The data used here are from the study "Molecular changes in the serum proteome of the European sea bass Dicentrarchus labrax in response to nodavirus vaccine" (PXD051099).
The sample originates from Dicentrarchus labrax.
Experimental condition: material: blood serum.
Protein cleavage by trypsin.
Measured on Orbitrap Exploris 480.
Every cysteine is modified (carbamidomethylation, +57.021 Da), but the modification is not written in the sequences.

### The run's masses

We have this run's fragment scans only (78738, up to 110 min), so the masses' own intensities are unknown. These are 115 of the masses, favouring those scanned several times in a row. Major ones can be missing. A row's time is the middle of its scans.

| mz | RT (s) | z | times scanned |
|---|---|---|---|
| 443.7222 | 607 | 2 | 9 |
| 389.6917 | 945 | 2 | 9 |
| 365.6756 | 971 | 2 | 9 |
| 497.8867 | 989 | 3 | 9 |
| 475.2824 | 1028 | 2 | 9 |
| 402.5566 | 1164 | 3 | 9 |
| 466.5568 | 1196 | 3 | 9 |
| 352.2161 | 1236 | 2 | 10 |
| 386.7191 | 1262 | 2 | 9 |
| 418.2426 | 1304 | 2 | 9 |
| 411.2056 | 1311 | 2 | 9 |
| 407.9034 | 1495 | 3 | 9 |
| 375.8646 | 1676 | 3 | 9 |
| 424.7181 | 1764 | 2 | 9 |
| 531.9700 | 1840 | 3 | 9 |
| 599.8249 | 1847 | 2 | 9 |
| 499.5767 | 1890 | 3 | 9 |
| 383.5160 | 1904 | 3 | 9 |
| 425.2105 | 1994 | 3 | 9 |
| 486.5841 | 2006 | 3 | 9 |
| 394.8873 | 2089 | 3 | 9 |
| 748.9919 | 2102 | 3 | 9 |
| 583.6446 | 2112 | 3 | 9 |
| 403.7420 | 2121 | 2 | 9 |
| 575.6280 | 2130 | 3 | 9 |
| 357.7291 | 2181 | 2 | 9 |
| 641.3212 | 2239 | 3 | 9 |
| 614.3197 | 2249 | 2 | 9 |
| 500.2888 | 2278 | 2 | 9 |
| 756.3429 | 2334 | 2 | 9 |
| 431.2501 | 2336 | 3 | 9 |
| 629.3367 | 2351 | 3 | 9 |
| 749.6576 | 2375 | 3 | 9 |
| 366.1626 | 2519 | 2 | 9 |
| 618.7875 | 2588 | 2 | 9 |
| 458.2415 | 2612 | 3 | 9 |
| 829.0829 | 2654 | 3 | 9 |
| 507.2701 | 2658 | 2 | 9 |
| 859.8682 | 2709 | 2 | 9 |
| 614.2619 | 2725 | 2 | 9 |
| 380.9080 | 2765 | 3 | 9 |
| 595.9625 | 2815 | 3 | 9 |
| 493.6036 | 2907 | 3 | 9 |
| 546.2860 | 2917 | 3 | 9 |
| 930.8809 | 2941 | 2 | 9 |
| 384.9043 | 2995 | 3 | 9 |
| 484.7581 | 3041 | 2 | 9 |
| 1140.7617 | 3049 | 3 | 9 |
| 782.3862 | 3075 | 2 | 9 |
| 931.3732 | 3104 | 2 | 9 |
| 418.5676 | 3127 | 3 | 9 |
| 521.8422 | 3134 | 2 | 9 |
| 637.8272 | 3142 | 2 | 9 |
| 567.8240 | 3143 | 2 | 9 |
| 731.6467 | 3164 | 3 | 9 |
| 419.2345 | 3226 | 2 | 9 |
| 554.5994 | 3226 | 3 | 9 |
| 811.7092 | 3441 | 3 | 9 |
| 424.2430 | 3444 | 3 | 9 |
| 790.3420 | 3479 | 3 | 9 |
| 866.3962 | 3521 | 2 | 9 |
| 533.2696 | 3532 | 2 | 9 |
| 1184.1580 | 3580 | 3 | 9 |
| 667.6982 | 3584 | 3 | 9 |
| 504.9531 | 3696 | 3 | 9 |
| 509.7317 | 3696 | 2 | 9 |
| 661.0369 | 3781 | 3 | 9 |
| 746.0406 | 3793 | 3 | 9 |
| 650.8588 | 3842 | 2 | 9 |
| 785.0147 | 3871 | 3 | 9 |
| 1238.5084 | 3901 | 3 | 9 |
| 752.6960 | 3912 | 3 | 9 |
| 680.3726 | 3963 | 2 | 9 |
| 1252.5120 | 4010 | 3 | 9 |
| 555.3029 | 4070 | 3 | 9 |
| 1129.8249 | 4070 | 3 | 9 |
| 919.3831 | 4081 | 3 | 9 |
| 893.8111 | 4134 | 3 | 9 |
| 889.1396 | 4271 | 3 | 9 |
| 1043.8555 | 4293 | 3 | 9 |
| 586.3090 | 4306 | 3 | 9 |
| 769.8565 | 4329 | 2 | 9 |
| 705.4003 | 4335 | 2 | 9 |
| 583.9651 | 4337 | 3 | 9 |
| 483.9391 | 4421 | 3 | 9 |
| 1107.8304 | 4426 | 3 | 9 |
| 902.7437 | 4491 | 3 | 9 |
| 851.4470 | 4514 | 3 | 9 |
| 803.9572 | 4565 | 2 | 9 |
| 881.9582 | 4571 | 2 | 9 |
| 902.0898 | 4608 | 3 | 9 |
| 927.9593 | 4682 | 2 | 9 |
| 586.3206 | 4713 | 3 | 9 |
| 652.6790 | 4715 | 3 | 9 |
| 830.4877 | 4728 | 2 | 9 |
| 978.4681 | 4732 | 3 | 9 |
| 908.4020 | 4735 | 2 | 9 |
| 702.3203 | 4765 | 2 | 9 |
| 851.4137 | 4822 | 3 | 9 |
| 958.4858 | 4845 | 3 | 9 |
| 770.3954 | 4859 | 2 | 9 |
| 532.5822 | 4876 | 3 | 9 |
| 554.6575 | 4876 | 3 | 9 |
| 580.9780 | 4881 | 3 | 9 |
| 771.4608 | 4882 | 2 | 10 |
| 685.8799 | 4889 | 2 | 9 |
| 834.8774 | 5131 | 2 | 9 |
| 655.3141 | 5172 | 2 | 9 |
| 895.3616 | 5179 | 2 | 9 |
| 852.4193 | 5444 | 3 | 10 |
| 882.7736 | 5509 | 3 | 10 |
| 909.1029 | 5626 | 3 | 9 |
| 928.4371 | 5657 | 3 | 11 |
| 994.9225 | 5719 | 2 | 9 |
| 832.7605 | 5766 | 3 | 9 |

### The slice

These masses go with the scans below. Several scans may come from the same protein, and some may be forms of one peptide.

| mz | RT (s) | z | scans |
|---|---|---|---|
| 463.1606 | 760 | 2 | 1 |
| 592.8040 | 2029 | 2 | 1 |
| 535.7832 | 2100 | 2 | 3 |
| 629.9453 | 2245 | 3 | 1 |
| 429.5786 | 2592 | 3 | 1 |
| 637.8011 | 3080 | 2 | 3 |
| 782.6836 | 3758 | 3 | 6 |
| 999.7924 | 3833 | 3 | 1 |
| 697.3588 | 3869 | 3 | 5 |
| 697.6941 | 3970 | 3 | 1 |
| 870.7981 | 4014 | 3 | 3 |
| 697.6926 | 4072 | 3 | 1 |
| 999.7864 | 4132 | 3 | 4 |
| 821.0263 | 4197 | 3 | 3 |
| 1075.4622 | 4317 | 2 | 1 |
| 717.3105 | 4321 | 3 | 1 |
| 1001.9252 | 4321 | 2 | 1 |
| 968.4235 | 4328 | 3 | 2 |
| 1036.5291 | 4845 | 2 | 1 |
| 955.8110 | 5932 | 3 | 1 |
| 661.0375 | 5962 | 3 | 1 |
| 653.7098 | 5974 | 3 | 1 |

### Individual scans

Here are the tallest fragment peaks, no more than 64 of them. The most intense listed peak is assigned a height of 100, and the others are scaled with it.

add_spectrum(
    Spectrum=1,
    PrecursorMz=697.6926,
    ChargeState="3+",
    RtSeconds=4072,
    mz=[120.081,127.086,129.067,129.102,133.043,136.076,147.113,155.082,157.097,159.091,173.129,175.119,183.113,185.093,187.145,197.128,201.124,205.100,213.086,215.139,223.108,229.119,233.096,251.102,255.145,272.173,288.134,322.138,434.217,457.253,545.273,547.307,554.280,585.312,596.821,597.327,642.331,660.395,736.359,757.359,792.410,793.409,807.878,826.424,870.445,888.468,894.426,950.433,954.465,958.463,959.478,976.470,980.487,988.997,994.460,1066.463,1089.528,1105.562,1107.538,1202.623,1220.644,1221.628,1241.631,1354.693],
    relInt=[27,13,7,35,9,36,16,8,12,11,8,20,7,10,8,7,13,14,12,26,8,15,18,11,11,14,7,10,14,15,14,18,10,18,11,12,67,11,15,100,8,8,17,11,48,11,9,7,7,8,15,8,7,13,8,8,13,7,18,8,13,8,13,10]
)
Peptide call: LN[Deamidated]GAEIHIGNSLLDGGAANPR with an M+1 precursor
Probability: 90%
Also possible: none
From: Fucose binding lectin (B5AXH0)
Explained peaks:
757.359,y(8)
642.331,y(7)
870.445,y(9)
175.119,y(1)
1107.538,b(11)
585.312,y(6)
457.253,y(4)
229.119,b(2)
736.359,b(7)
545.273,b(11)-H2O²⁺
272.173,y(2)
1089.528,b(11)-H2O
1241.631,y(13)
988.997,y(20)²⁺
201.124,a(2)
1220.644,b(12)
255.145,y(2)-NH3
888.468,b(9)-H2O
554.280,b(11)²⁺
1354.693,y(14)
1202.623,b(12)-H2O
958.463,b(20)²⁺
980.487,y(20)-NH3²⁺
129.067,internal-GA

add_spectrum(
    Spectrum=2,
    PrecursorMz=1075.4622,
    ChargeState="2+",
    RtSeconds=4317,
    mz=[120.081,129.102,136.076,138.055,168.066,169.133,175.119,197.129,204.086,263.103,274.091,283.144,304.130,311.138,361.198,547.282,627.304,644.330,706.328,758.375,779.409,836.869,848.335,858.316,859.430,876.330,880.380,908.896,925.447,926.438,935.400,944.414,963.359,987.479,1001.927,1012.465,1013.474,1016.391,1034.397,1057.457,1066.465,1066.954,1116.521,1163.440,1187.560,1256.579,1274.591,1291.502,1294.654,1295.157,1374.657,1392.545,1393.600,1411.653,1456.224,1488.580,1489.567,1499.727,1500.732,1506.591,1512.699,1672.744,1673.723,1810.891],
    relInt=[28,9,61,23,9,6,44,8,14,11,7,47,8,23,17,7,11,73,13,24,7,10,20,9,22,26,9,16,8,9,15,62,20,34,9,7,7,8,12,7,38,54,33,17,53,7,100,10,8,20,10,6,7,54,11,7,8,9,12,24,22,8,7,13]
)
Peptide call: FDAGSCTHSAEQTNPWWR
Probability: 99%
Also possible: none
From: Fucose binding lectin (B5AXH0)
Explained peaks:
1274.591,y(10)
644.330,y(4)
944.414,y(16)²⁺
1066.954,prec-NH3²⁺
1411.653,y(11)
1187.560,y(9)
175.119,y(1)
1066.465,prec-H2O²⁺
987.479,y(7)
1116.521,y(8)
120.081,imm F
876.330,b(8)
1506.591,b(14)
758.375,y(5)
1512.699,y(12)
963.359,b(9)
848.335,a(8)
361.198,y(2)
1163.440,b(11)
908.896,y(15)²⁺
935.400,y(16)-H2O²⁺
706.328,y(11)²⁺
1034.397,b(10)
627.304,y(4)-NH3
263.103,b(2)
836.869,y(13)²⁺
1291.502,b(12)
880.380,y(14)²⁺
858.316,b(8)-H2O
1001.927,y(17)²⁺
1016.391,b(10)-H2O
1489.567,b(14)-NH3
1256.579,y(10)-H2O
547.282,y(3)
1488.580,b(14)-H2O
1392.545,b(13)

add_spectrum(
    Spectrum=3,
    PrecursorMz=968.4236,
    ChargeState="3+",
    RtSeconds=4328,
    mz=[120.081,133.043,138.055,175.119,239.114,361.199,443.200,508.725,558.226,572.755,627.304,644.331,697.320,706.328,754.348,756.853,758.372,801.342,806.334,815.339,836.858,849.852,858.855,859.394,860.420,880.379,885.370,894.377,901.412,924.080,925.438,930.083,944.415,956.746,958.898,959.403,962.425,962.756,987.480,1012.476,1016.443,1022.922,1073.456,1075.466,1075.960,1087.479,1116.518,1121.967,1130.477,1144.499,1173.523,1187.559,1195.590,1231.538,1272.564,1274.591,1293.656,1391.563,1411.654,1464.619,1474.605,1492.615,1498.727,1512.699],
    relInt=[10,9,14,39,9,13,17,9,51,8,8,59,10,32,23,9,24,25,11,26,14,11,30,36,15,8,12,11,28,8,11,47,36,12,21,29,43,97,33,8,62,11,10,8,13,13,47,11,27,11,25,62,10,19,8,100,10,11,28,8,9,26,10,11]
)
Against scan 2, this peptide measures about 753.34 Da heavier. The peaks in common include scan 2's y(8), y(9), y(10), y(11), y(11)²⁺, y(12), y(14)²⁺ and y(16)²⁺. Moved by the same mass: scan 2's b(2) to 1016.443 (b(9) here).
Peptide call: DGNRDPVFDAGSCTHSAEQTNPWWR
Probability: 99%
Also possible: none
From: Fucose binding lectin (B5AXH0)
Explained peaks:
1274.591,y(10)
962.756,prec-NH3³⁺
1016.443,b(9)
1187.559,y(9)
644.331,y(4)
558.226,b(5)
1116.518,y(8)
930.083,y(24)³⁺
962.425,prec-H2O³⁺
175.119,y(1)
944.415,y(16)²⁺
987.480,y(7)
706.328,y(11)²⁺
858.855,b(16)²⁺
959.403,b(18)²⁺ isotope
901.412,b(8)
1411.654,y(11)
1130.477,b(21)²⁺
1492.615,b(14)
815.339,b(15)²⁺
1173.523,y(20)²⁺
758.372,y(5)
754.348,b(7)
958.898,b(18)²⁺
1231.538,b(12)
443.200,b(4)
1087.479,b(10)
1075.960,y(18)²⁺ isotope
361.199,y(2)
885.370,b(17)-H2O²⁺
894.377,b(17)²⁺
1391.563,b(13)
1512.699,y(12)
806.334,b(15)-H2O²⁺
1144.499,b(11)
1022.922,b(19)²⁺
849.852,b(16)-H2O²⁺
1121.967,b(21)-NH3²⁺
1073.456,b(20)²⁺
120.081,imm F
697.320,y(11)-H2O²⁺
1474.605,b(14)-H2O
508.725,b(9)²⁺
239.114,internal-TH
756.853,y(12)²⁺
133.043,imm C(cam)
1075.466,y(18)²⁺
1464.619,a(14)
572.755,b(11)²⁺
627.304,y(4)-NH3
880.379,y(14)²⁺

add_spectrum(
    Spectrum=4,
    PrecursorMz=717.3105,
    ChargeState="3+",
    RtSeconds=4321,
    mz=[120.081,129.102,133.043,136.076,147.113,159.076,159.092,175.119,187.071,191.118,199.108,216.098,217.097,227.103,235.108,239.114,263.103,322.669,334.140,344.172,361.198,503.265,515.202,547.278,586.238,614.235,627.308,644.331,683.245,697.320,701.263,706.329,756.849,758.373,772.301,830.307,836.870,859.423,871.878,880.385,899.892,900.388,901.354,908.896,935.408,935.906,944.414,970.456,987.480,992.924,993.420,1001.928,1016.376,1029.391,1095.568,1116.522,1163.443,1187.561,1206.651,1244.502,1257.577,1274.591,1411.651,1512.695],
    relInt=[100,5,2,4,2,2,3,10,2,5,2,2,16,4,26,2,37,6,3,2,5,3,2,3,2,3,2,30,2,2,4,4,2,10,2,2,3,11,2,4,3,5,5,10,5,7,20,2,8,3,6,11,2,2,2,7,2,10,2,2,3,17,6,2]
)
The same neutral mass as scan 2, at another charge and at about the same time. Recurring here: that scan's y(11), y(11)²⁺, y(12), y(13)²⁺, y(14)²⁺, y(15)²⁺, y(16)²⁺ and y(17)²⁺.
Peptide call: FDAGSCTHSAEQTNPWWR
Probability: 99%
Also possible: none
From: Fucose binding lectin (B5AXH0)
Explained peaks:
120.081,imm F
263.103,b(2)
644.331,y(4)
235.108,a(2)
944.414,y(16)²⁺
1274.591,y(10)
1001.928,y(17)²⁺
859.423,y(6)
908.896,y(15)²⁺
175.119,y(1)
1187.561,y(9)
758.373,y(5)
987.480,y(7)
1116.522,y(8)
935.906,y(16)-NH3²⁺
1411.651,y(11)
322.669,y(4)²⁺
993.420,y(17)-NH3²⁺
361.198,y(2)
900.388,y(15)-NH3²⁺
935.408,y(16)-H2O²⁺
706.329,y(11)²⁺
880.385,y(14)²⁺
992.924,y(17)-H2O²⁺
547.278,y(3)
334.140,b(3)
899.892,y(15)-H2O²⁺
159.092,imm W
836.870,y(13)²⁺
627.308,y(4)-NH3
1163.443,b(11)
1512.695,y(12)
239.114,internal-TH
970.456,y(7)-NH3
159.076,internal-SA
697.320,y(11)-H2O²⁺
871.878,y(14)-NH3²⁺
756.849,y(12)²⁺
344.172,y(2)-NH3
187.071,internal-DA
216.098,internal-TN
133.043,imm C(cam)

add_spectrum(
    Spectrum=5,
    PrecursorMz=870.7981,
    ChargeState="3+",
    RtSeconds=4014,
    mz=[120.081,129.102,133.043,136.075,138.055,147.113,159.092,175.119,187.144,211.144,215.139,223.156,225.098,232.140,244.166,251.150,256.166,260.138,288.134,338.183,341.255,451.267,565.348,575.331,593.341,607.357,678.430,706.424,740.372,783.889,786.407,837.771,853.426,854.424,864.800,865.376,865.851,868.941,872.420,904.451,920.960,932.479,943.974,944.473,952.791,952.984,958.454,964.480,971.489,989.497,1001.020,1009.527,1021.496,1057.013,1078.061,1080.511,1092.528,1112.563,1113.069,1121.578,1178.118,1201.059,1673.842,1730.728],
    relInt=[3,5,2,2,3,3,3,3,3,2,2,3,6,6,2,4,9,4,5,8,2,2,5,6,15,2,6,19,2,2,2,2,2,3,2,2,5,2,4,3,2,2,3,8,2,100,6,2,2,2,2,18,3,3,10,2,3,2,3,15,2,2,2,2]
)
Peptide call: VGVISHIPAGISHTFSFTERLEGR
Probability: 90%
Also possible: none
From: Fucose binding lectin (B5AXH0)
Explained peaks:
952.984,y(17)²⁺
706.424,b(7)
1009.527,y(18)²⁺
1121.578,y(20)²⁺
593.341,b(6)
1078.061,y(19)²⁺
256.166,b(3)
944.473,y(17)-NH3²⁺
338.183,internal-ISH
232.140,y(2)
678.430,a(7)
225.098,internal-SH
575.331,b(6)-H2O
565.348,a(6)
129.102,a(2)
251.150,internal-HI
120.081,imm F
943.974,y(17)-H2O²⁺
1113.069,y(20)-NH3²⁺
223.156,internal-HI-CO
904.451,y(16)²⁺
175.119,y(1)
211.144,internal-IP
1178.118,y(21)²⁺
868.941,y(15)²⁺
783.889,y(13)²⁺
451.267,internal-ISHI
1112.563,y(20)-H2O²⁺
1001.020,y(18)-NH3²⁺
864.800,prec-H2O³⁺
837.771,y(23)³⁺
740.372,y(12)²⁺

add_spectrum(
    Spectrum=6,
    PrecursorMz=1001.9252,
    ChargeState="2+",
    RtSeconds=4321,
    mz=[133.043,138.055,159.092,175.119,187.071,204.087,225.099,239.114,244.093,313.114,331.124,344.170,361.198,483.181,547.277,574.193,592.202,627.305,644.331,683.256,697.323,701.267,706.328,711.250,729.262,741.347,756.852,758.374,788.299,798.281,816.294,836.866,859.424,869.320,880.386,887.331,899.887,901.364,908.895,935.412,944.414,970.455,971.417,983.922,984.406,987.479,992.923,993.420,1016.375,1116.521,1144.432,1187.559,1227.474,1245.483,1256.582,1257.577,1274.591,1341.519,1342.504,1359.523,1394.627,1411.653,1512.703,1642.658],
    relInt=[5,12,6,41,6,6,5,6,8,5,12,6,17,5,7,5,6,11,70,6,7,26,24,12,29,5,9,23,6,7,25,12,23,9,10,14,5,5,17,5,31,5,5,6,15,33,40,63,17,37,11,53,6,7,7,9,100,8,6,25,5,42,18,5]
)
Compared with scan 4, the neutral mass is about 147.07 Da lighter. Shared peaks include that scan's y(11), y(11)²⁺, y(12), y(12)²⁺, y(13)²⁺, y(14)²⁺, y(15)²⁺ and y(16)²⁺. Shifted by that mass: scan 4's b(3) to 187.071 (b(2) here), b(11) to 1016.375 (b(10) here).
Peptide call: DAGSCTHSAEQTNPWWR
Probability: 99%
Also possible: none
From: Fucose binding lectin (B5AXH0)
Explained peaks:
1274.591,y(10)
644.331,y(4)
993.420,prec-NH3²⁺
1187.559,y(9)
1411.653,y(11)
175.119,y(1)
992.923,prec-H2O²⁺
1116.521,y(8)
987.479,y(7)
944.414,y(16)²⁺
729.262,b(7)
701.267,a(7)
816.294,b(8)
1359.523,b(13)
706.328,y(11)²⁺
758.374,y(5)
859.424,y(6)
1512.703,y(12)
361.198,y(2)
908.895,y(15)²⁺
1016.375,b(10)
887.331,b(9)
836.866,y(13)²⁺
711.250,b(7)-H2O
331.124,b(4)
627.305,y(4)-NH3
1144.432,b(11)
880.386,y(14)²⁺
756.852,y(12)²⁺
1257.577,y(10)-H2O isotope
869.320,b(9)-H2O
244.093,b(3)
1341.519,b(13)-H2O
798.281,b(8)-H2O
697.323,y(11)-H2O²⁺
1245.483,b(12)
1256.582,y(10)-H2O
547.277,y(3)
1342.504,b(13)-NH3
592.202,b(6)
187.071,b(2)
159.092,imm W
344.170,y(2)-NH3
1227.474,b(12)-H2O
239.114,internal-TH
788.299,a(8)
313.114,b(4)-H2O
899.887,y(15)-H2O²⁺
1642.658,b(15)
133.043,imm C(cam)
935.412,y(16)-H2O²⁺
574.193,b(6)-H2O
970.455,y(7)-NH3
225.099,internal-HS
741.347,y(5)-NH3
1394.627,y(11)-NH3

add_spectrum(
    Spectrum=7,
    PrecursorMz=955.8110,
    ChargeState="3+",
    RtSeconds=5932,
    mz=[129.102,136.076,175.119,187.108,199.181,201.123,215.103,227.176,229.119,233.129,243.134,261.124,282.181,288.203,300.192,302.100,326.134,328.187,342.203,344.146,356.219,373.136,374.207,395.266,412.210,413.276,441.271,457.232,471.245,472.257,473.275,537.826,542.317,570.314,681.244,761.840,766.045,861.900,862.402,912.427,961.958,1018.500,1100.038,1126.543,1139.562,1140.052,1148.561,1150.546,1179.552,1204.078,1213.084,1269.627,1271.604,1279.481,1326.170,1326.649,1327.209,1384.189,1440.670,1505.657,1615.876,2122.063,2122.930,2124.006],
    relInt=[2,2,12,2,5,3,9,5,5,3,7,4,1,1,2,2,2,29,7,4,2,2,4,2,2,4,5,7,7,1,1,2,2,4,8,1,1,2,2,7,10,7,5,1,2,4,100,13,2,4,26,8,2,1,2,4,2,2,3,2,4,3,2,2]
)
Peptide call: VDLLEPYIVTSIIITNREDCCADR
Probability: 99%
Also possible: none
From: Fucose binding lectin (B5AXH0)
Explained peaks:
1148.561,y(19)²⁺
328.187,b(3)
1213.084,y(20)²⁺
175.119,y(1)
961.958,y(16)²⁺
215.103,b(2)
1269.627,y(21)²⁺
681.244,y(5)
243.134,internal-LE
342.203,internal-DLL
471.245,internal-DLLE
1018.500,y(17)²⁺
912.427,y(15)²⁺
229.119,internal-DL
199.181,internal-LL-CO
1100.038,y(18)²⁺
441.271,b(4)
227.176,internal-LL
1140.052,y(19)-NH3²⁺
261.124,internal-PY
1204.078,y(20)-H2O²⁺
570.314,b(5)
374.207,internal-PYI
413.276,a(4)
233.129,internal-PY-CO
201.123,internal-VT
300.192,a(3)
542.317,a(5)
862.402,y(14)²⁺ isotope
356.219,internal-LLE
136.076,imm Y
187.108,a(2)
1326.170,y(22)²⁺
1139.562,y(19)-H2O²⁺
1505.657,y(12)-NH3
861.900,y(14)²⁺
1279.481,y(10)-NH3
473.275,internal-PYIV
761.840,y(12)²⁺

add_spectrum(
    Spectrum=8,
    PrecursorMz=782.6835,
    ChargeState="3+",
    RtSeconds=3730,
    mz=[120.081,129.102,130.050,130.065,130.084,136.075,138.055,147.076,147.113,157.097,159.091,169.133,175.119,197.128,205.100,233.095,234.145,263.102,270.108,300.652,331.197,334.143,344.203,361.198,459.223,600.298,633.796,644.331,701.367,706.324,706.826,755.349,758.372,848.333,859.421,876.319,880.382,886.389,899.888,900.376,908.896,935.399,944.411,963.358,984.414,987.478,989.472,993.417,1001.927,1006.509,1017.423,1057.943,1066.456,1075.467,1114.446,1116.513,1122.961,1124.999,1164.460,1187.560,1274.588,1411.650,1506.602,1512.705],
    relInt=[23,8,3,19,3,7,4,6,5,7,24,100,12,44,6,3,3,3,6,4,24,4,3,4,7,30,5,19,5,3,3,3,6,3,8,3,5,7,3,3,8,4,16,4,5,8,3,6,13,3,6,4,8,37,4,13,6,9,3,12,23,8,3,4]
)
Compared with scan 2, the neutral mass is about 196.12 Da heavier. The peaks in common include scan 2's y(10), y(11), y(11)²⁺, y(12), y(14)²⁺, y(15)²⁺, y(16)²⁺ and y(17)²⁺. Shifted by that mass: that scan's b(2) to 459.223 (b(4) here).
Peptide call: PVFDAGSCTHSAEQTNPWWR
Probability: 99%
Also possible: none
From: Fucose binding lectin (B5AXH0)
Explained peaks:
169.133,a(2)
197.128,b(2)
1075.467,y(18)²⁺
159.091,imm W
1274.588,y(10)
120.081,imm F
644.331,y(4)
944.411,y(16)²⁺
1116.513,y(8)
1001.927,y(17)²⁺
1187.560,y(9)
175.119,y(1)
1124.999,y(19)²⁺
1066.456,y(18)-H2O²⁺
987.478,y(7)
1411.650,y(11)
908.896,y(15)²⁺
859.421,y(6)
459.223,b(4)
758.372,y(5)
993.417,b(18)²⁺
984.414,b(18)-H2O²⁺
880.382,y(14)²⁺
935.399,b(9)
1512.705,y(12)
361.198,y(2)
706.826,y(11)²⁺ isotope
706.324,y(11)²⁺
900.376,b(17)²⁺
263.102,internal-FD
899.888,y(15)-H2O²⁺

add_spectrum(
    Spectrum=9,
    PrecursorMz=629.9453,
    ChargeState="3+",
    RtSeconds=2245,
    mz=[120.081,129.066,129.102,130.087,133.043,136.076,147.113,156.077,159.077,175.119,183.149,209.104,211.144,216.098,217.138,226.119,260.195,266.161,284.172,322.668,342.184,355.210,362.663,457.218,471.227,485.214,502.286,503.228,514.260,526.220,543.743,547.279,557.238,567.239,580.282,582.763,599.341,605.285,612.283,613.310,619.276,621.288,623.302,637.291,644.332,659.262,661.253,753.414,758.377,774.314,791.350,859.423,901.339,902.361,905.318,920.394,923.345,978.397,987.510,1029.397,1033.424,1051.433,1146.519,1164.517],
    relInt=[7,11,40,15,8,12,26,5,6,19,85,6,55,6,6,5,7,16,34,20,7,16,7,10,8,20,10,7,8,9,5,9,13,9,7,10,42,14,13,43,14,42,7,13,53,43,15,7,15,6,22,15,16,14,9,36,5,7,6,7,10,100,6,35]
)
Against scan 6, this peptide measures about 115.02 Da lighter. Recurring here: that scan's y(1), y(3), y(4), y(5) and y(6). Shifted by that mass: that scan's b(3) to 129.066 (b(2) here), b(4) to 216.098 (b(3) here), b(10) to 901.339 (b(9) here), b(11) to 1029.397 (b(10) here).
Peptide call: AGSCTHSAEQTNPWWR
Probability: 90%
Also possible: none
From: Fucose binding lectin (B5AXH0)
Explained peaks:
644.332,y(4)
322.668,y(4)²⁺
175.119,y(1)
901.339,b(9)
758.377,y(5)
859.423,y(6)
129.066,b(2)
547.279,y(3)
133.043,imm C(cam)
1029.397,b(10)
216.098,b(3)

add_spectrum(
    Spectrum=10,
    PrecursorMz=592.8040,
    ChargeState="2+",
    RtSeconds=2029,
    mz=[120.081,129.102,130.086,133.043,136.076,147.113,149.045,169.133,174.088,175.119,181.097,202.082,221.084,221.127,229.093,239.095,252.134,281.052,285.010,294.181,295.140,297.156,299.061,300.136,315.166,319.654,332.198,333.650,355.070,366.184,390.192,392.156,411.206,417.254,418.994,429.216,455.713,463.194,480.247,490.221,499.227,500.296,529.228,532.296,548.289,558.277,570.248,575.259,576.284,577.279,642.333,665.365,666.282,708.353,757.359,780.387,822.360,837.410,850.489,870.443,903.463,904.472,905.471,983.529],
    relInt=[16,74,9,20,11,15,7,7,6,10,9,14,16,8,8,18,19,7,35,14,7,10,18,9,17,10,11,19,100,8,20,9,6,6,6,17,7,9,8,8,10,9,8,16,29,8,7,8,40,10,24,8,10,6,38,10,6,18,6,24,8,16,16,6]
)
Peptide call: NSLLDGGAANPR
Probability: 85%
Also possible: none
From: Fucose binding lectin (B5AXH0)
Explained peaks:
757.359,y(8)
870.443,y(9)
642.333,y(7)
315.166,b(3)
202.082,b(2)
297.156,b(3)-H2O
175.119,y(1)
174.088,a(2)
983.529,y(10)

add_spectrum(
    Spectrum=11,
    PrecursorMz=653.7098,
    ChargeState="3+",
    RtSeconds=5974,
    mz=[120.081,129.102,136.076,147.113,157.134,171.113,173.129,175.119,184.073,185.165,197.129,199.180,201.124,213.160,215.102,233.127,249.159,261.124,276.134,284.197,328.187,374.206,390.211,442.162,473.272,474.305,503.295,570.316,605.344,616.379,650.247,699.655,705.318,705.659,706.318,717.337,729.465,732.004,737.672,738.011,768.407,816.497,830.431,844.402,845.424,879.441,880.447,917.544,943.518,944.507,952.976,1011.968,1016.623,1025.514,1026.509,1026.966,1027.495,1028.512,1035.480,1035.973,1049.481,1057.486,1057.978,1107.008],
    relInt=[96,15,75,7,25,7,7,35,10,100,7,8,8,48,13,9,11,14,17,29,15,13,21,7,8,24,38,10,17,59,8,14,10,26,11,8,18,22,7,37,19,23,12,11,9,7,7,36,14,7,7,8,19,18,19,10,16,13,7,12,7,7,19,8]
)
Against scan 7, this peptide measures about 906.30 Da lighter. The peaks in common include that scan's b(2), b(3), b(5) and y(1).
Peptide call: VDLLEPYIVTSIIITNR
Probability: 99%
Also possible: none
From: Fucose binding lectin (B5AXH0)
Explained peaks:
136.076,imm Y
616.379,y(5)
503.295,y(4)
917.544,y(8)
175.119,y(1)
816.497,y(7)
390.211,y(3)
1016.623,y(9)
729.465,y(6)
328.187,b(3)
943.518,b(8)
374.206,internal-PYI
215.102,b(2)
830.431,b(7)
570.316,b(5)

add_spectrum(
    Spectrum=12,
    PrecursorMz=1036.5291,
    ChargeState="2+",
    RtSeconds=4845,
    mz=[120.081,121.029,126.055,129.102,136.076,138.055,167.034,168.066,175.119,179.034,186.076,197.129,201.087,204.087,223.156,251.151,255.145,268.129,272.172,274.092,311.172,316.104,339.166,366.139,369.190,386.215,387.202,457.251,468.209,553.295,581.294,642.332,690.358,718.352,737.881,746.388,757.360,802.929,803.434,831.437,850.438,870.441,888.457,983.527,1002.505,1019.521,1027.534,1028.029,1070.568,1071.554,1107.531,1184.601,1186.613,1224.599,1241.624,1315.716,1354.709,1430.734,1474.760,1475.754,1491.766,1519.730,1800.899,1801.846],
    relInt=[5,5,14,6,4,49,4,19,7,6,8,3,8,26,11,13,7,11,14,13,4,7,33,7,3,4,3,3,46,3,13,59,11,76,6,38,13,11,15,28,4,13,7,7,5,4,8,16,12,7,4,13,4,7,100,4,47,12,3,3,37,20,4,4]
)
Compared with scan 10, this peptide measures about 887.45 Da heavier. Shared peaks include scan 10's y(1), y(7), y(8), y(9) and y(10).
Peptide call: LN[Ammonia-loss]GAEIHIGNSLLDGGAANPR
Probability: 70%
Also possible: none
From: Fucose binding lectin (B5AXH0), if the peptide is right
Explained peaks:
1241.624,y(13)
718.352,b(7)
642.332,y(7)
1354.709,y(14)
468.209,b(5)
746.388,y(15)²⁺
1491.766,y(15)
339.166,b(4)
831.437,b(8)
1028.029,prec-H2O²⁺ isotope
803.434,y(16)²⁺ isotope
272.172,y(2)
581.294,b(6)
251.151,internal-IH
870.441,y(9)
757.360,y(8)
1184.601,y(12)
1430.734,b(14)
1070.568,y(11)
223.156,internal-IH-CO
268.129,b(3)
690.358,a(7)
802.929,y(16)²⁺
201.087,internal-AE
1027.534,prec-H2O²⁺
983.527,y(10)
255.145,y(2)-NH3
1224.599,y(13)-NH3
175.119,y(1)
888.457,b(9)
1002.505,b(10)
1800.899,b(19)
386.215,y(3)
311.172,a(4)
553.295,a(6)
369.190,y(3)-NH3
457.251,y(4)

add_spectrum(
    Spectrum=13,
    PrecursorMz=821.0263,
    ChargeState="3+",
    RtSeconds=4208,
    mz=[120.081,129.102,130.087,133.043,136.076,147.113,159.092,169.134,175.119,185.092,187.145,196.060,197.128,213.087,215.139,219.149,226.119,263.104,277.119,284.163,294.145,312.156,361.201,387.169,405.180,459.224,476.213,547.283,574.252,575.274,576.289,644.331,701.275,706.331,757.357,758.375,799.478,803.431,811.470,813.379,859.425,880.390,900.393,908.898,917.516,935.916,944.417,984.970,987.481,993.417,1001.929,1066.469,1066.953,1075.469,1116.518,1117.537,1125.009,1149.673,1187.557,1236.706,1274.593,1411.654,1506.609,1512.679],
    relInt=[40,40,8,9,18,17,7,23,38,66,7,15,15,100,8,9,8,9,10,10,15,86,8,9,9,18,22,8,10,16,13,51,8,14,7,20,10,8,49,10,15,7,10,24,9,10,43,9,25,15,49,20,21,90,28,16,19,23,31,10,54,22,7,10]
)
Compared with scan 8, the neutral mass is about 115.03 Da heavier. Recurring here: that scan's y(11), y(11)²⁺, y(14)²⁺, y(15)²⁺, y(16)²⁺, y(17)²⁺, y(18)²⁺ and y(19)²⁺. Moved by the same mass: that scan's b(2) to 312.156 (b(3) here), b(4) to 574.252 (b(5) here).
Peptide call: DPVFDAGSCTHSAEQTNPWWR
Probability: 99%
Also possible: none
From: Fucose binding lectin (B5AXH0)
Explained peaks:
213.087,b(2)
1075.469,y(18)²⁺
312.156,b(3)
185.092,a(2)
1274.593,y(10)
644.331,y(4)
1001.929,y(17)²⁺
944.417,y(16)²⁺
120.081,imm F
175.119,y(1)
1187.557,y(9)
1116.518,y(8)
987.481,y(7)
908.898,y(15)²⁺
169.134,internal-PV-CO
1411.654,y(11)
1066.953,y(18)-NH3²⁺
758.375,y(5)
1066.469,y(18)-H2O²⁺
1125.009,y(19)²⁺
459.224,b(4)
993.417,y(17)-NH3²⁺
197.128,internal-PV
859.425,y(6)
294.145,b(3)-H2O
706.331,y(11)²⁺
574.252,b(5)
900.393,y(15)-NH3²⁺
284.163,a(3)
133.043,imm C(cam)
263.104,internal-FD
361.201,y(2)
547.283,y(3)
880.390,y(14)²⁺
159.092,imm W

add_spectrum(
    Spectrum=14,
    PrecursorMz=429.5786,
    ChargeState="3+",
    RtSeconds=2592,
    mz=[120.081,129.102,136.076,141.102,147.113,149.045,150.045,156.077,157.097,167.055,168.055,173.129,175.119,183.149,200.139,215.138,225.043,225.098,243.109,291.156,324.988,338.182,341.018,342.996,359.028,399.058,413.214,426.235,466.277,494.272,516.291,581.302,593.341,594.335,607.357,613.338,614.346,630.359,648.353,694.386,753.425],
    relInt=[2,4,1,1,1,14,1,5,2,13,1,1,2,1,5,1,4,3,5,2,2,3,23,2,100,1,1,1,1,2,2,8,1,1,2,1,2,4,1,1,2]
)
Against scan 5, the neutral mass is about 1323.66 Da lighter. Shared peaks include scan 5's b(6). Moved by the same mass, divided by the ion's charge: scan 5's y(17)²⁺ to 291.156 (y(6)²⁺ here), y(21)²⁺ to 516.291 (y(10)²⁺ here).
Peptide call: VGVISHIPAGISH
Probability: 99%
Also possible: none
From: Fucose binding lectin (B5AXH0)
Explained peaks:
581.302,y(6)
156.077,y(1)
243.109,y(2)
129.102,a(2)
225.098,y(2)-H2O
338.182,y(3)-H2O
157.097,b(2)
291.156,y(6)²⁺
516.291,y(10)²⁺
694.386,y(7)
413.214,y(4)
594.335,y(12)²⁺
593.341,b(6)
466.277,b(10)²⁺

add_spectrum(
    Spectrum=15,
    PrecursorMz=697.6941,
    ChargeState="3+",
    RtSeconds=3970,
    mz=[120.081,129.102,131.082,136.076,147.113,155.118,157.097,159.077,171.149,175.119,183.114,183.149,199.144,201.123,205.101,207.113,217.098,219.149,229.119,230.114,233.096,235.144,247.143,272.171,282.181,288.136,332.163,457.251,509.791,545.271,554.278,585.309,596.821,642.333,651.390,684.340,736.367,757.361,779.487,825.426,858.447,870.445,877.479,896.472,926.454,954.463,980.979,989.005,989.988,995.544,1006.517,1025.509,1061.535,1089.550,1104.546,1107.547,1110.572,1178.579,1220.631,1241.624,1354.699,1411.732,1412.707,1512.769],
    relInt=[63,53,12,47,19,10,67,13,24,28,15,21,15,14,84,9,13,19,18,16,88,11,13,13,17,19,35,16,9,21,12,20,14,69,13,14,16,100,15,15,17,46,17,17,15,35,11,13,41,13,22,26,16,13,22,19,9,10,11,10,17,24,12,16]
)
Peptide call: LN[Deamidated]GAEIHIGNSLLDGGAANPR with an M+1 precursor
Probability: 90%
Also possible: none
From: Fucose binding lectin (B5AXH0)
Explained peaks:
757.361,y(8)
642.333,y(7)
870.445,y(9)
175.119,y(1)
545.271,b(11)-H2O²⁺
585.309,y(6)
1107.547,b(11)
229.119,b(2)
1354.699,y(14)
858.447,y(17)-H2O²⁺
457.251,y(4)
736.367,b(7)
201.123,a(2)
989.005,y(20)²⁺
272.171,y(2)
554.278,b(11)²⁺
1220.631,b(12)
1241.624,y(13)

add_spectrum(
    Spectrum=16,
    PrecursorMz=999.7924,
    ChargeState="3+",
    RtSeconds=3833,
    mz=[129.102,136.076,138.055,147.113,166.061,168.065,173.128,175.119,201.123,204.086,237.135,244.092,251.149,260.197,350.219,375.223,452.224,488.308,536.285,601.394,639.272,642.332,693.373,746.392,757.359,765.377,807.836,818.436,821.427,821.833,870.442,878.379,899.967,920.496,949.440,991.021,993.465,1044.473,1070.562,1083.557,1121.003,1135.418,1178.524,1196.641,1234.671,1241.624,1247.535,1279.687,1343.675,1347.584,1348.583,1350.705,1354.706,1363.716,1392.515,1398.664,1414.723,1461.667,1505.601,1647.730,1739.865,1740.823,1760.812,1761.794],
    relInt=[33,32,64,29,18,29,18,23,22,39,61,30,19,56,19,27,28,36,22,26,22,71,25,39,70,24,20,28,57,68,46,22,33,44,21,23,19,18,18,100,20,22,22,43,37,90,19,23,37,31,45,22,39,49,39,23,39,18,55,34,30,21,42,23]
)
Peptide call: EDCCADRLN[Deamidated]GAEIHIGNSLLDGGAANPR with an M+1 precursor
Probability: 90%
Also possible: none
From: Fucose binding lectin (B5AXH0)
Explained peaks:
1241.624,y(13)
642.332,y(7)
757.359,y(8)
821.833,b(14)²⁺
1505.601,b(13)
870.442,y(9)
746.392,y(15)²⁺
1354.706,y(14)
1392.515,b(12)
244.092,internal-N[Deamidated]GA
175.119,y(1)
878.379,b(15)²⁺
1135.418,b(9)
1070.562,y(11)

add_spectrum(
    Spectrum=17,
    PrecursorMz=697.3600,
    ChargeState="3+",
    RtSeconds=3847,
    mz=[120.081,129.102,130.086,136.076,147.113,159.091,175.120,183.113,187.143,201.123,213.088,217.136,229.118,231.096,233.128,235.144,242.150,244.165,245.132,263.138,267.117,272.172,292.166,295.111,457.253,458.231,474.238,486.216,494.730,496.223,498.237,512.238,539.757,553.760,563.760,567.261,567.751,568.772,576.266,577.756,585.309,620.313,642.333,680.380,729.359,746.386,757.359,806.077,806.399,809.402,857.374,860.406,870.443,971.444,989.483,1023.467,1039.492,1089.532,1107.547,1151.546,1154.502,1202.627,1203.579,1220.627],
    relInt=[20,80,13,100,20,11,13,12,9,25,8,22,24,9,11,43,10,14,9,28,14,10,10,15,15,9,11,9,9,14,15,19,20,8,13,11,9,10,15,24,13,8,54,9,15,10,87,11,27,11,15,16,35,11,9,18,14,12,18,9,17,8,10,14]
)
Relative to scan 10, the neutral mass is about 905.46 Da heavier. Recurring here: that scan's y(1), y(7), y(8) and y(9). Shifted by that mass: that scan's b(2) to 1107.547 (b(11) here), b(3) to 1220.627 (b(12) here).
Peptide call: LN[Deamidated]GAEIHIGNSLLDGGAANPR
Probability: 98%
Also possible: none
From: Fucose binding lectin (B5AXH0)
Explained peaks:
757.359,y(8)
642.333,y(7)
870.443,y(9)
201.123,a(2)
229.118,b(2)
1107.547,b(11)
457.253,y(4)
1220.627,b(12)
585.309,y(6)
175.120,y(1)
1089.532,b(11)-H2O
746.386,y(15)²⁺
272.172,y(2)
486.216,b(5)
1202.627,b(12)-H2O

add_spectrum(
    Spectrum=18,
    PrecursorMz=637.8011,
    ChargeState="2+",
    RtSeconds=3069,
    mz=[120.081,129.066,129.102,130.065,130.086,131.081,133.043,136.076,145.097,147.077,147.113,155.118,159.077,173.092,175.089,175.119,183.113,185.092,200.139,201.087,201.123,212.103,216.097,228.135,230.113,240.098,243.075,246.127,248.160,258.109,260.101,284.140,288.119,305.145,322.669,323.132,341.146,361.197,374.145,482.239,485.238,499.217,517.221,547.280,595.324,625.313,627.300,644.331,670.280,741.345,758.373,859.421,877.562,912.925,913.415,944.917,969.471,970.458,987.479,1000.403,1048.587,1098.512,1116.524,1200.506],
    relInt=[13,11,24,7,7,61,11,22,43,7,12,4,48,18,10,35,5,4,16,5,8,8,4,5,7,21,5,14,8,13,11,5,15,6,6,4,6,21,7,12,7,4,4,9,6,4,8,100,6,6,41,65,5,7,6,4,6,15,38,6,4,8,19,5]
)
Relative to scan 9, this peptide measures about 613.23 Da lighter. Recurring here: that scan's y(1), y(3), y(4), y(5) and y(6). Moved by the same mass: that scan's b(9) to 288.119 (b(3) here).
Peptide call: SAEQTNPWWR
Probability: 99%
Also possible: none
From: Fucose binding lectin (B5AXH0)
Explained peaks:
644.331,y(4)
859.421,y(6)
131.081,a(2)
159.077,b(2)
758.373,y(5)
987.479,y(7)
175.119,y(1)
240.098,internal-EQ-H2O
361.197,y(2)
1116.524,y(8)
173.092,internal-AE-CO
970.458,y(7)-NH3
288.119,b(3)
258.109,internal-EQ
547.280,y(3)
212.103,internal-NP
627.300,y(4)-NH3
1098.512,y(8)-H2O
230.113,internal-QT
485.238,y(7)-H2O²⁺
969.471,y(7)-H2O
741.345,y(5)-NH3
201.087,internal-AE
284.140,internal-PW
517.221,b(5)
499.217,b(5)-H2O
216.097,internal-TN

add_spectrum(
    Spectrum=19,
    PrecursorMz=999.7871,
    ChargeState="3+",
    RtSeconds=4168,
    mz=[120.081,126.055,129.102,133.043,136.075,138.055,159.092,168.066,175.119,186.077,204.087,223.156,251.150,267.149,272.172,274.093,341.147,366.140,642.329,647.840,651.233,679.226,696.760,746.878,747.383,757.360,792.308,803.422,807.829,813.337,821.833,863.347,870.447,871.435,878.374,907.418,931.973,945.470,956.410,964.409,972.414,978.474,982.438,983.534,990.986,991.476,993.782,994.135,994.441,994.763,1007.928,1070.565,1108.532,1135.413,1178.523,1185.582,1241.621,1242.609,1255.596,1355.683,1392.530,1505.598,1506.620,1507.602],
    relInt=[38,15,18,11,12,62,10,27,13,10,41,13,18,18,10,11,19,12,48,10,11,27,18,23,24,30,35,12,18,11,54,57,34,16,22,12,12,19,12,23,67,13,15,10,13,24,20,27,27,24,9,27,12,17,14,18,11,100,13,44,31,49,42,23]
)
Peptide call: EDCCADRLN[Deamidated]GAEIHIGNSLLDGGAANPR with an M+1 precursor
Probability: 75%
Also possible: EDCCADRLNGAEIHIGN[Deamidated]SLLDGGAANPR with an M+1 precursor - 15%
From: Fucose binding lectin (B5AXH0)
Explained peaks under the best match:
821.833,b(14)²⁺
1505.598,b(13)
642.329,y(7)
870.447,y(9)
1392.530,b(12)
757.360,y(8)
1070.565,y(11)
878.374,b(15)²⁺
993.782,prec-NH3³⁺
696.760,b(12)²⁺
1135.413,b(9)
175.119,y(1)
133.043,imm C(cam)
1241.621,y(13)
983.534,y(10)
272.172,y(2)

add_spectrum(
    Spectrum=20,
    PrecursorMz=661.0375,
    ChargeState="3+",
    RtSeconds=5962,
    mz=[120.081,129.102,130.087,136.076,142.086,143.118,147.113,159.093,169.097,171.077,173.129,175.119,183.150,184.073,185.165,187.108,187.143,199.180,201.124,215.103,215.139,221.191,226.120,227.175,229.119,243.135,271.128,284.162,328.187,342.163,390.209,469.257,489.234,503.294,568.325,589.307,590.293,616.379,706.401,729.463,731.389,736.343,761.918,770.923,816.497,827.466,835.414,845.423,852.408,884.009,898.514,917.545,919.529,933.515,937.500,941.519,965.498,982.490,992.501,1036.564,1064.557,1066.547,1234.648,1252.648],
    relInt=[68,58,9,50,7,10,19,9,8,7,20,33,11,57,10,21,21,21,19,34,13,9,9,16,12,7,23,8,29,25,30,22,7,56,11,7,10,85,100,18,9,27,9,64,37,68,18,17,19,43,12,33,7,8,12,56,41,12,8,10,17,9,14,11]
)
Against scan 11, the neutral mass is about 21.98 Da heavier. Shared peaks include scan 11's b(3), y(1), y(3), y(4), y(5), y(6), y(7) and y(8). Shifted by that mass: that scan's b(7) to 852.408, b(8) to 965.498.
Peptide call: VDLLEPYIVTSIIITNR plus a sodium ion in place of a proton (+21.982 Da), site not determined
Probability: 90%
Also possible: none
From: Fucose binding lectin (B5AXH0)
Explained peaks:
616.379,y(5)
827.466,y(14)²⁺
770.923,y(13)²⁺
503.294,y(4)
941.519,y(16)²⁺
136.076,imm Y
884.009,y(15)²⁺
965.498,b(8)
816.497,y(7)
215.103,b(2)
175.119,y(1)
917.545,y(8)
390.209,y(3)
328.187,b(3)
199.180,internal-LL-CO
187.108,a(2)
187.143,internal-IT-CO
173.129,internal-VT-CO
201.124,internal-VT
852.408,b(7)
729.463,y(6)
1064.557,b(9)
227.175,internal-LL
1234.648,b(11)-H2O
215.139,internal-IT
229.119,internal-DL
937.500,a(8)
1252.648,b(11)
1036.564,a(9)
761.918,y(13)-H2O²⁺

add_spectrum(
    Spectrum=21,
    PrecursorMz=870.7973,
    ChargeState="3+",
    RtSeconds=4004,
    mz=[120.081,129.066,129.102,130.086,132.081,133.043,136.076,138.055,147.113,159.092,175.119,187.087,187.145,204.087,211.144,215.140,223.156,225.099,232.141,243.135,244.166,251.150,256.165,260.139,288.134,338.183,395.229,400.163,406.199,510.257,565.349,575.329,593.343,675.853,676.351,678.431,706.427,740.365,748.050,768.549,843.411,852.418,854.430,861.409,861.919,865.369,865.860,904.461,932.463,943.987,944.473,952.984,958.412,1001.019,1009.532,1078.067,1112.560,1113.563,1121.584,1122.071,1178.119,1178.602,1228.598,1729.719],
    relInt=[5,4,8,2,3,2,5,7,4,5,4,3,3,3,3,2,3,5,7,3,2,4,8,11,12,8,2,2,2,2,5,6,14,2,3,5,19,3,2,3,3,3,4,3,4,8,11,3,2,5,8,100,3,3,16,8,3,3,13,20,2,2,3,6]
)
Same precursor as scan 5 and at about the same time. Shared peaks include that scan's y(2), y(12)²⁺, y(16)²⁺, y(17)²⁺, y(18)²⁺, y(19)²⁺, y(20)²⁺ and y(21)²⁺.
Peptide call: VGVISHIPAGISHTFSFTERLEGR
Probability: 90%
Also possible: none
From: Fucose binding lectin (B5AXH0)
Explained peaks:
952.984,y(17)²⁺
706.427,b(7)
1009.532,y(18)²⁺
593.343,b(6)
1121.584,y(20)²⁺
944.473,y(17)-NH3²⁺
129.102,a(2)
256.165,b(3)
338.183,internal-ISH
1078.067,y(19)²⁺
232.141,y(2)
575.329,b(6)-H2O
678.431,a(7)
565.349,a(6)
120.081,imm F
225.099,internal-SH
943.987,y(17)-H2O²⁺
175.119,y(1)
251.150,internal-HI
129.066,internal-AG
223.156,internal-HI-CO
211.144,internal-IP
740.365,y(12)²⁺
1001.019,y(18)-NH3²⁺
243.135,internal-LE
904.461,y(16)²⁺
1112.560,y(20)-H2O²⁺
1178.119,y(21)²⁺
215.140,internal-LE-CO

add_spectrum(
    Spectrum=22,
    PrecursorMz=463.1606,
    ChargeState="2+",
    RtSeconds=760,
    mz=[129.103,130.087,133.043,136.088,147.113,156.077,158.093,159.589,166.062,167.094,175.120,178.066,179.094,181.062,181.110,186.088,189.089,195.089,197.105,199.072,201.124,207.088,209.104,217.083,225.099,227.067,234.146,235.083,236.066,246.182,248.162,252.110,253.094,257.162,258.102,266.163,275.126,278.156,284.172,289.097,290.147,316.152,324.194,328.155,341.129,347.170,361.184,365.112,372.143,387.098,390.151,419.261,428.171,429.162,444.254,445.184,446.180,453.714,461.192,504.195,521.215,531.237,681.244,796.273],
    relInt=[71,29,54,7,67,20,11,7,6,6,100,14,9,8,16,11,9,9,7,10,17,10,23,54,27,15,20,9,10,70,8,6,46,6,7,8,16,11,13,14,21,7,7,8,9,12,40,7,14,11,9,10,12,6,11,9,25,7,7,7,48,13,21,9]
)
Peptide call: EDCCADR
Probability: 98%
Also possible: none
From: Fucose binding lectin (B5AXH0)
Explained peaks:
175.120,y(1)
133.043,imm C(cam)
217.083,a(2)
521.215,y(4)
361.184,y(3)
681.244,y(5)
290.147,y(2)
227.067,b(2)-H2O
387.098,b(3)-H2O
158.093,y(1)-NH3
341.129,y(5)²⁺
796.273,y(6)

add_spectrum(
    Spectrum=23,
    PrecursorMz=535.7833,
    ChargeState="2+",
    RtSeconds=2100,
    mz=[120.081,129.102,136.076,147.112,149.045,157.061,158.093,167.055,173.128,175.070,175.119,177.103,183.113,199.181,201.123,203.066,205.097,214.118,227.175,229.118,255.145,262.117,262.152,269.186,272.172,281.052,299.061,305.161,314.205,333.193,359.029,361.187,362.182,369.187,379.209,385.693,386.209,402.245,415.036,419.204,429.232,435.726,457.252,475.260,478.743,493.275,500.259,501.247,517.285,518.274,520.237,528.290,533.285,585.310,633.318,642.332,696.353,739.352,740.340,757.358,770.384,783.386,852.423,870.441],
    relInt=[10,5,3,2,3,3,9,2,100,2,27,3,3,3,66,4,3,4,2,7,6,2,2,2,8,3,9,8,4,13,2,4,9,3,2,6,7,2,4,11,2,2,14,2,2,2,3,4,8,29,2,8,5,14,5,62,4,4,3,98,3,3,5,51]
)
Compared with scan 10, the neutral mass is about 114.04 Da lighter. The peaks in common include scan 10's y(1), y(7), y(8) and y(9). Shifted by that mass: that scan's b(3) to 201.123 (b(2) here).
Peptide call: SLLDGGAANPR
Probability: 99%
Also possible: none
From: Fucose binding lectin (B5AXH0)
Explained peaks:
173.128,a(2)
757.358,y(8)
201.123,b(2)
642.332,y(7)
870.441,y(9)
175.119,y(1)
457.252,y(4)
585.310,y(6)
158.093,y(1)-NH3
528.290,y(5)
272.172,y(2)
229.118,internal-LD
386.209,y(3)
255.145,y(2)-NH3
852.423,y(9)-H2O
314.205,b(3)
739.352,y(8)-H2O
740.340,y(8)-NH3
199.181,internal-LL-CO
369.187,y(3)-NH3
183.113,b(2)-H2O
435.726,y(9)²⁺
227.175,internal-LL
429.232,b(4)

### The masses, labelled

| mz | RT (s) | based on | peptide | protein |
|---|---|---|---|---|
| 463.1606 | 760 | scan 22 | EDCCADR | Fucose binding lectin (B5AXH0) |
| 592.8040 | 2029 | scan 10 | NSLLDGGAANPR | Fucose binding lectin (B5AXH0) |
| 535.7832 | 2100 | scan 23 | SLLDGGAANPR | Fucose binding lectin (B5AXH0) |
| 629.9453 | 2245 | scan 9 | AGSCTHSAEQTNPWWR | Fucose binding lectin (B5AXH0) |
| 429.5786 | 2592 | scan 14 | VGVISHIPAGISH | Fucose binding lectin (B5AXH0) |
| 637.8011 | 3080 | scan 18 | SAEQTNPWWR | Fucose binding lectin (B5AXH0) |
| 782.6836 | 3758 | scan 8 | PVFDAGSCTHSAEQTNPWWR | Fucose binding lectin (B5AXH0) |
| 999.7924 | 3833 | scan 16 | EDCCADRLN[Deamidated]GAEIHIGNSLLDGGAANPR with an M+1 precursor | Fucose binding lectin (B5AXH0) |
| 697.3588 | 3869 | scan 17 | LN[Deamidated]GAEIHIGNSLLDGGAANPR | Fucose binding lectin (B5AXH0) |
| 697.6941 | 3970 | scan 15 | LN[Deamidated]GAEIHIGNSLLDGGAANPR with an M+1 precursor | Fucose binding lectin (B5AXH0) |
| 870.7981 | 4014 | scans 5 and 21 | VGVISHIPAGISHTFSFTERLEGR | Fucose binding lectin (B5AXH0) |
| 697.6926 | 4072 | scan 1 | LN[Deamidated]GAEIHIGNSLLDGGAANPR with an M+1 precursor | Fucose binding lectin (B5AXH0) |
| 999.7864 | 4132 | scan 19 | EDCCADRLN[Deamidated]GAEIHIGNSLLDGGAANPR with an M+1 precursor (uncertain) | Fucose binding lectin (B5AXH0) |
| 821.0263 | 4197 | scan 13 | DPVFDAGSCTHSAEQTNPWWR | Fucose binding lectin (B5AXH0) |
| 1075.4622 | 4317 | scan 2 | FDAGSCTHSAEQTNPWWR | Fucose binding lectin (B5AXH0) |
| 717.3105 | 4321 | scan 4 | FDAGSCTHSAEQTNPWWR | Fucose binding lectin (B5AXH0) |
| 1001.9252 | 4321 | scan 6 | DAGSCTHSAEQTNPWWR | Fucose binding lectin (B5AXH0) |
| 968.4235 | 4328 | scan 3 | DGNRDPVFDAGSCTHSAEQTNPWWR | Fucose binding lectin (B5AXH0) |
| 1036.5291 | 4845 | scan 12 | LN[Ammonia-loss]GAEIHIGNSLLDGGAANPR (uncertain) | Fucose binding lectin (B5AXH0), if the peptide is right |
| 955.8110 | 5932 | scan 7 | VDLLEPYIVTSIIITNREDCCADR | Fucose binding lectin (B5AXH0) |
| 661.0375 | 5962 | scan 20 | VDLLEPYIVTSIIITNR, carrying a sodium ion in place of a proton (+21.982 Da) at an undetermined site | Fucose binding lectin (B5AXH0) |
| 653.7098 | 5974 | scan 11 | VDLLEPYIVTSIIITNR | Fucose binding lectin (B5AXH0) |

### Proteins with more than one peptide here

- Scans 1, 2, 3, 4, 5, 6, 7, 8, 9, 10, 11, 13, 14, 15, 16, 17, 18, 19, 20, 21, 22 and 23: 16 peptides of Fucose binding lectin (B5AXH0). These scans cover residues 48-141 of its 311 residues. Scan 12 may belong here too.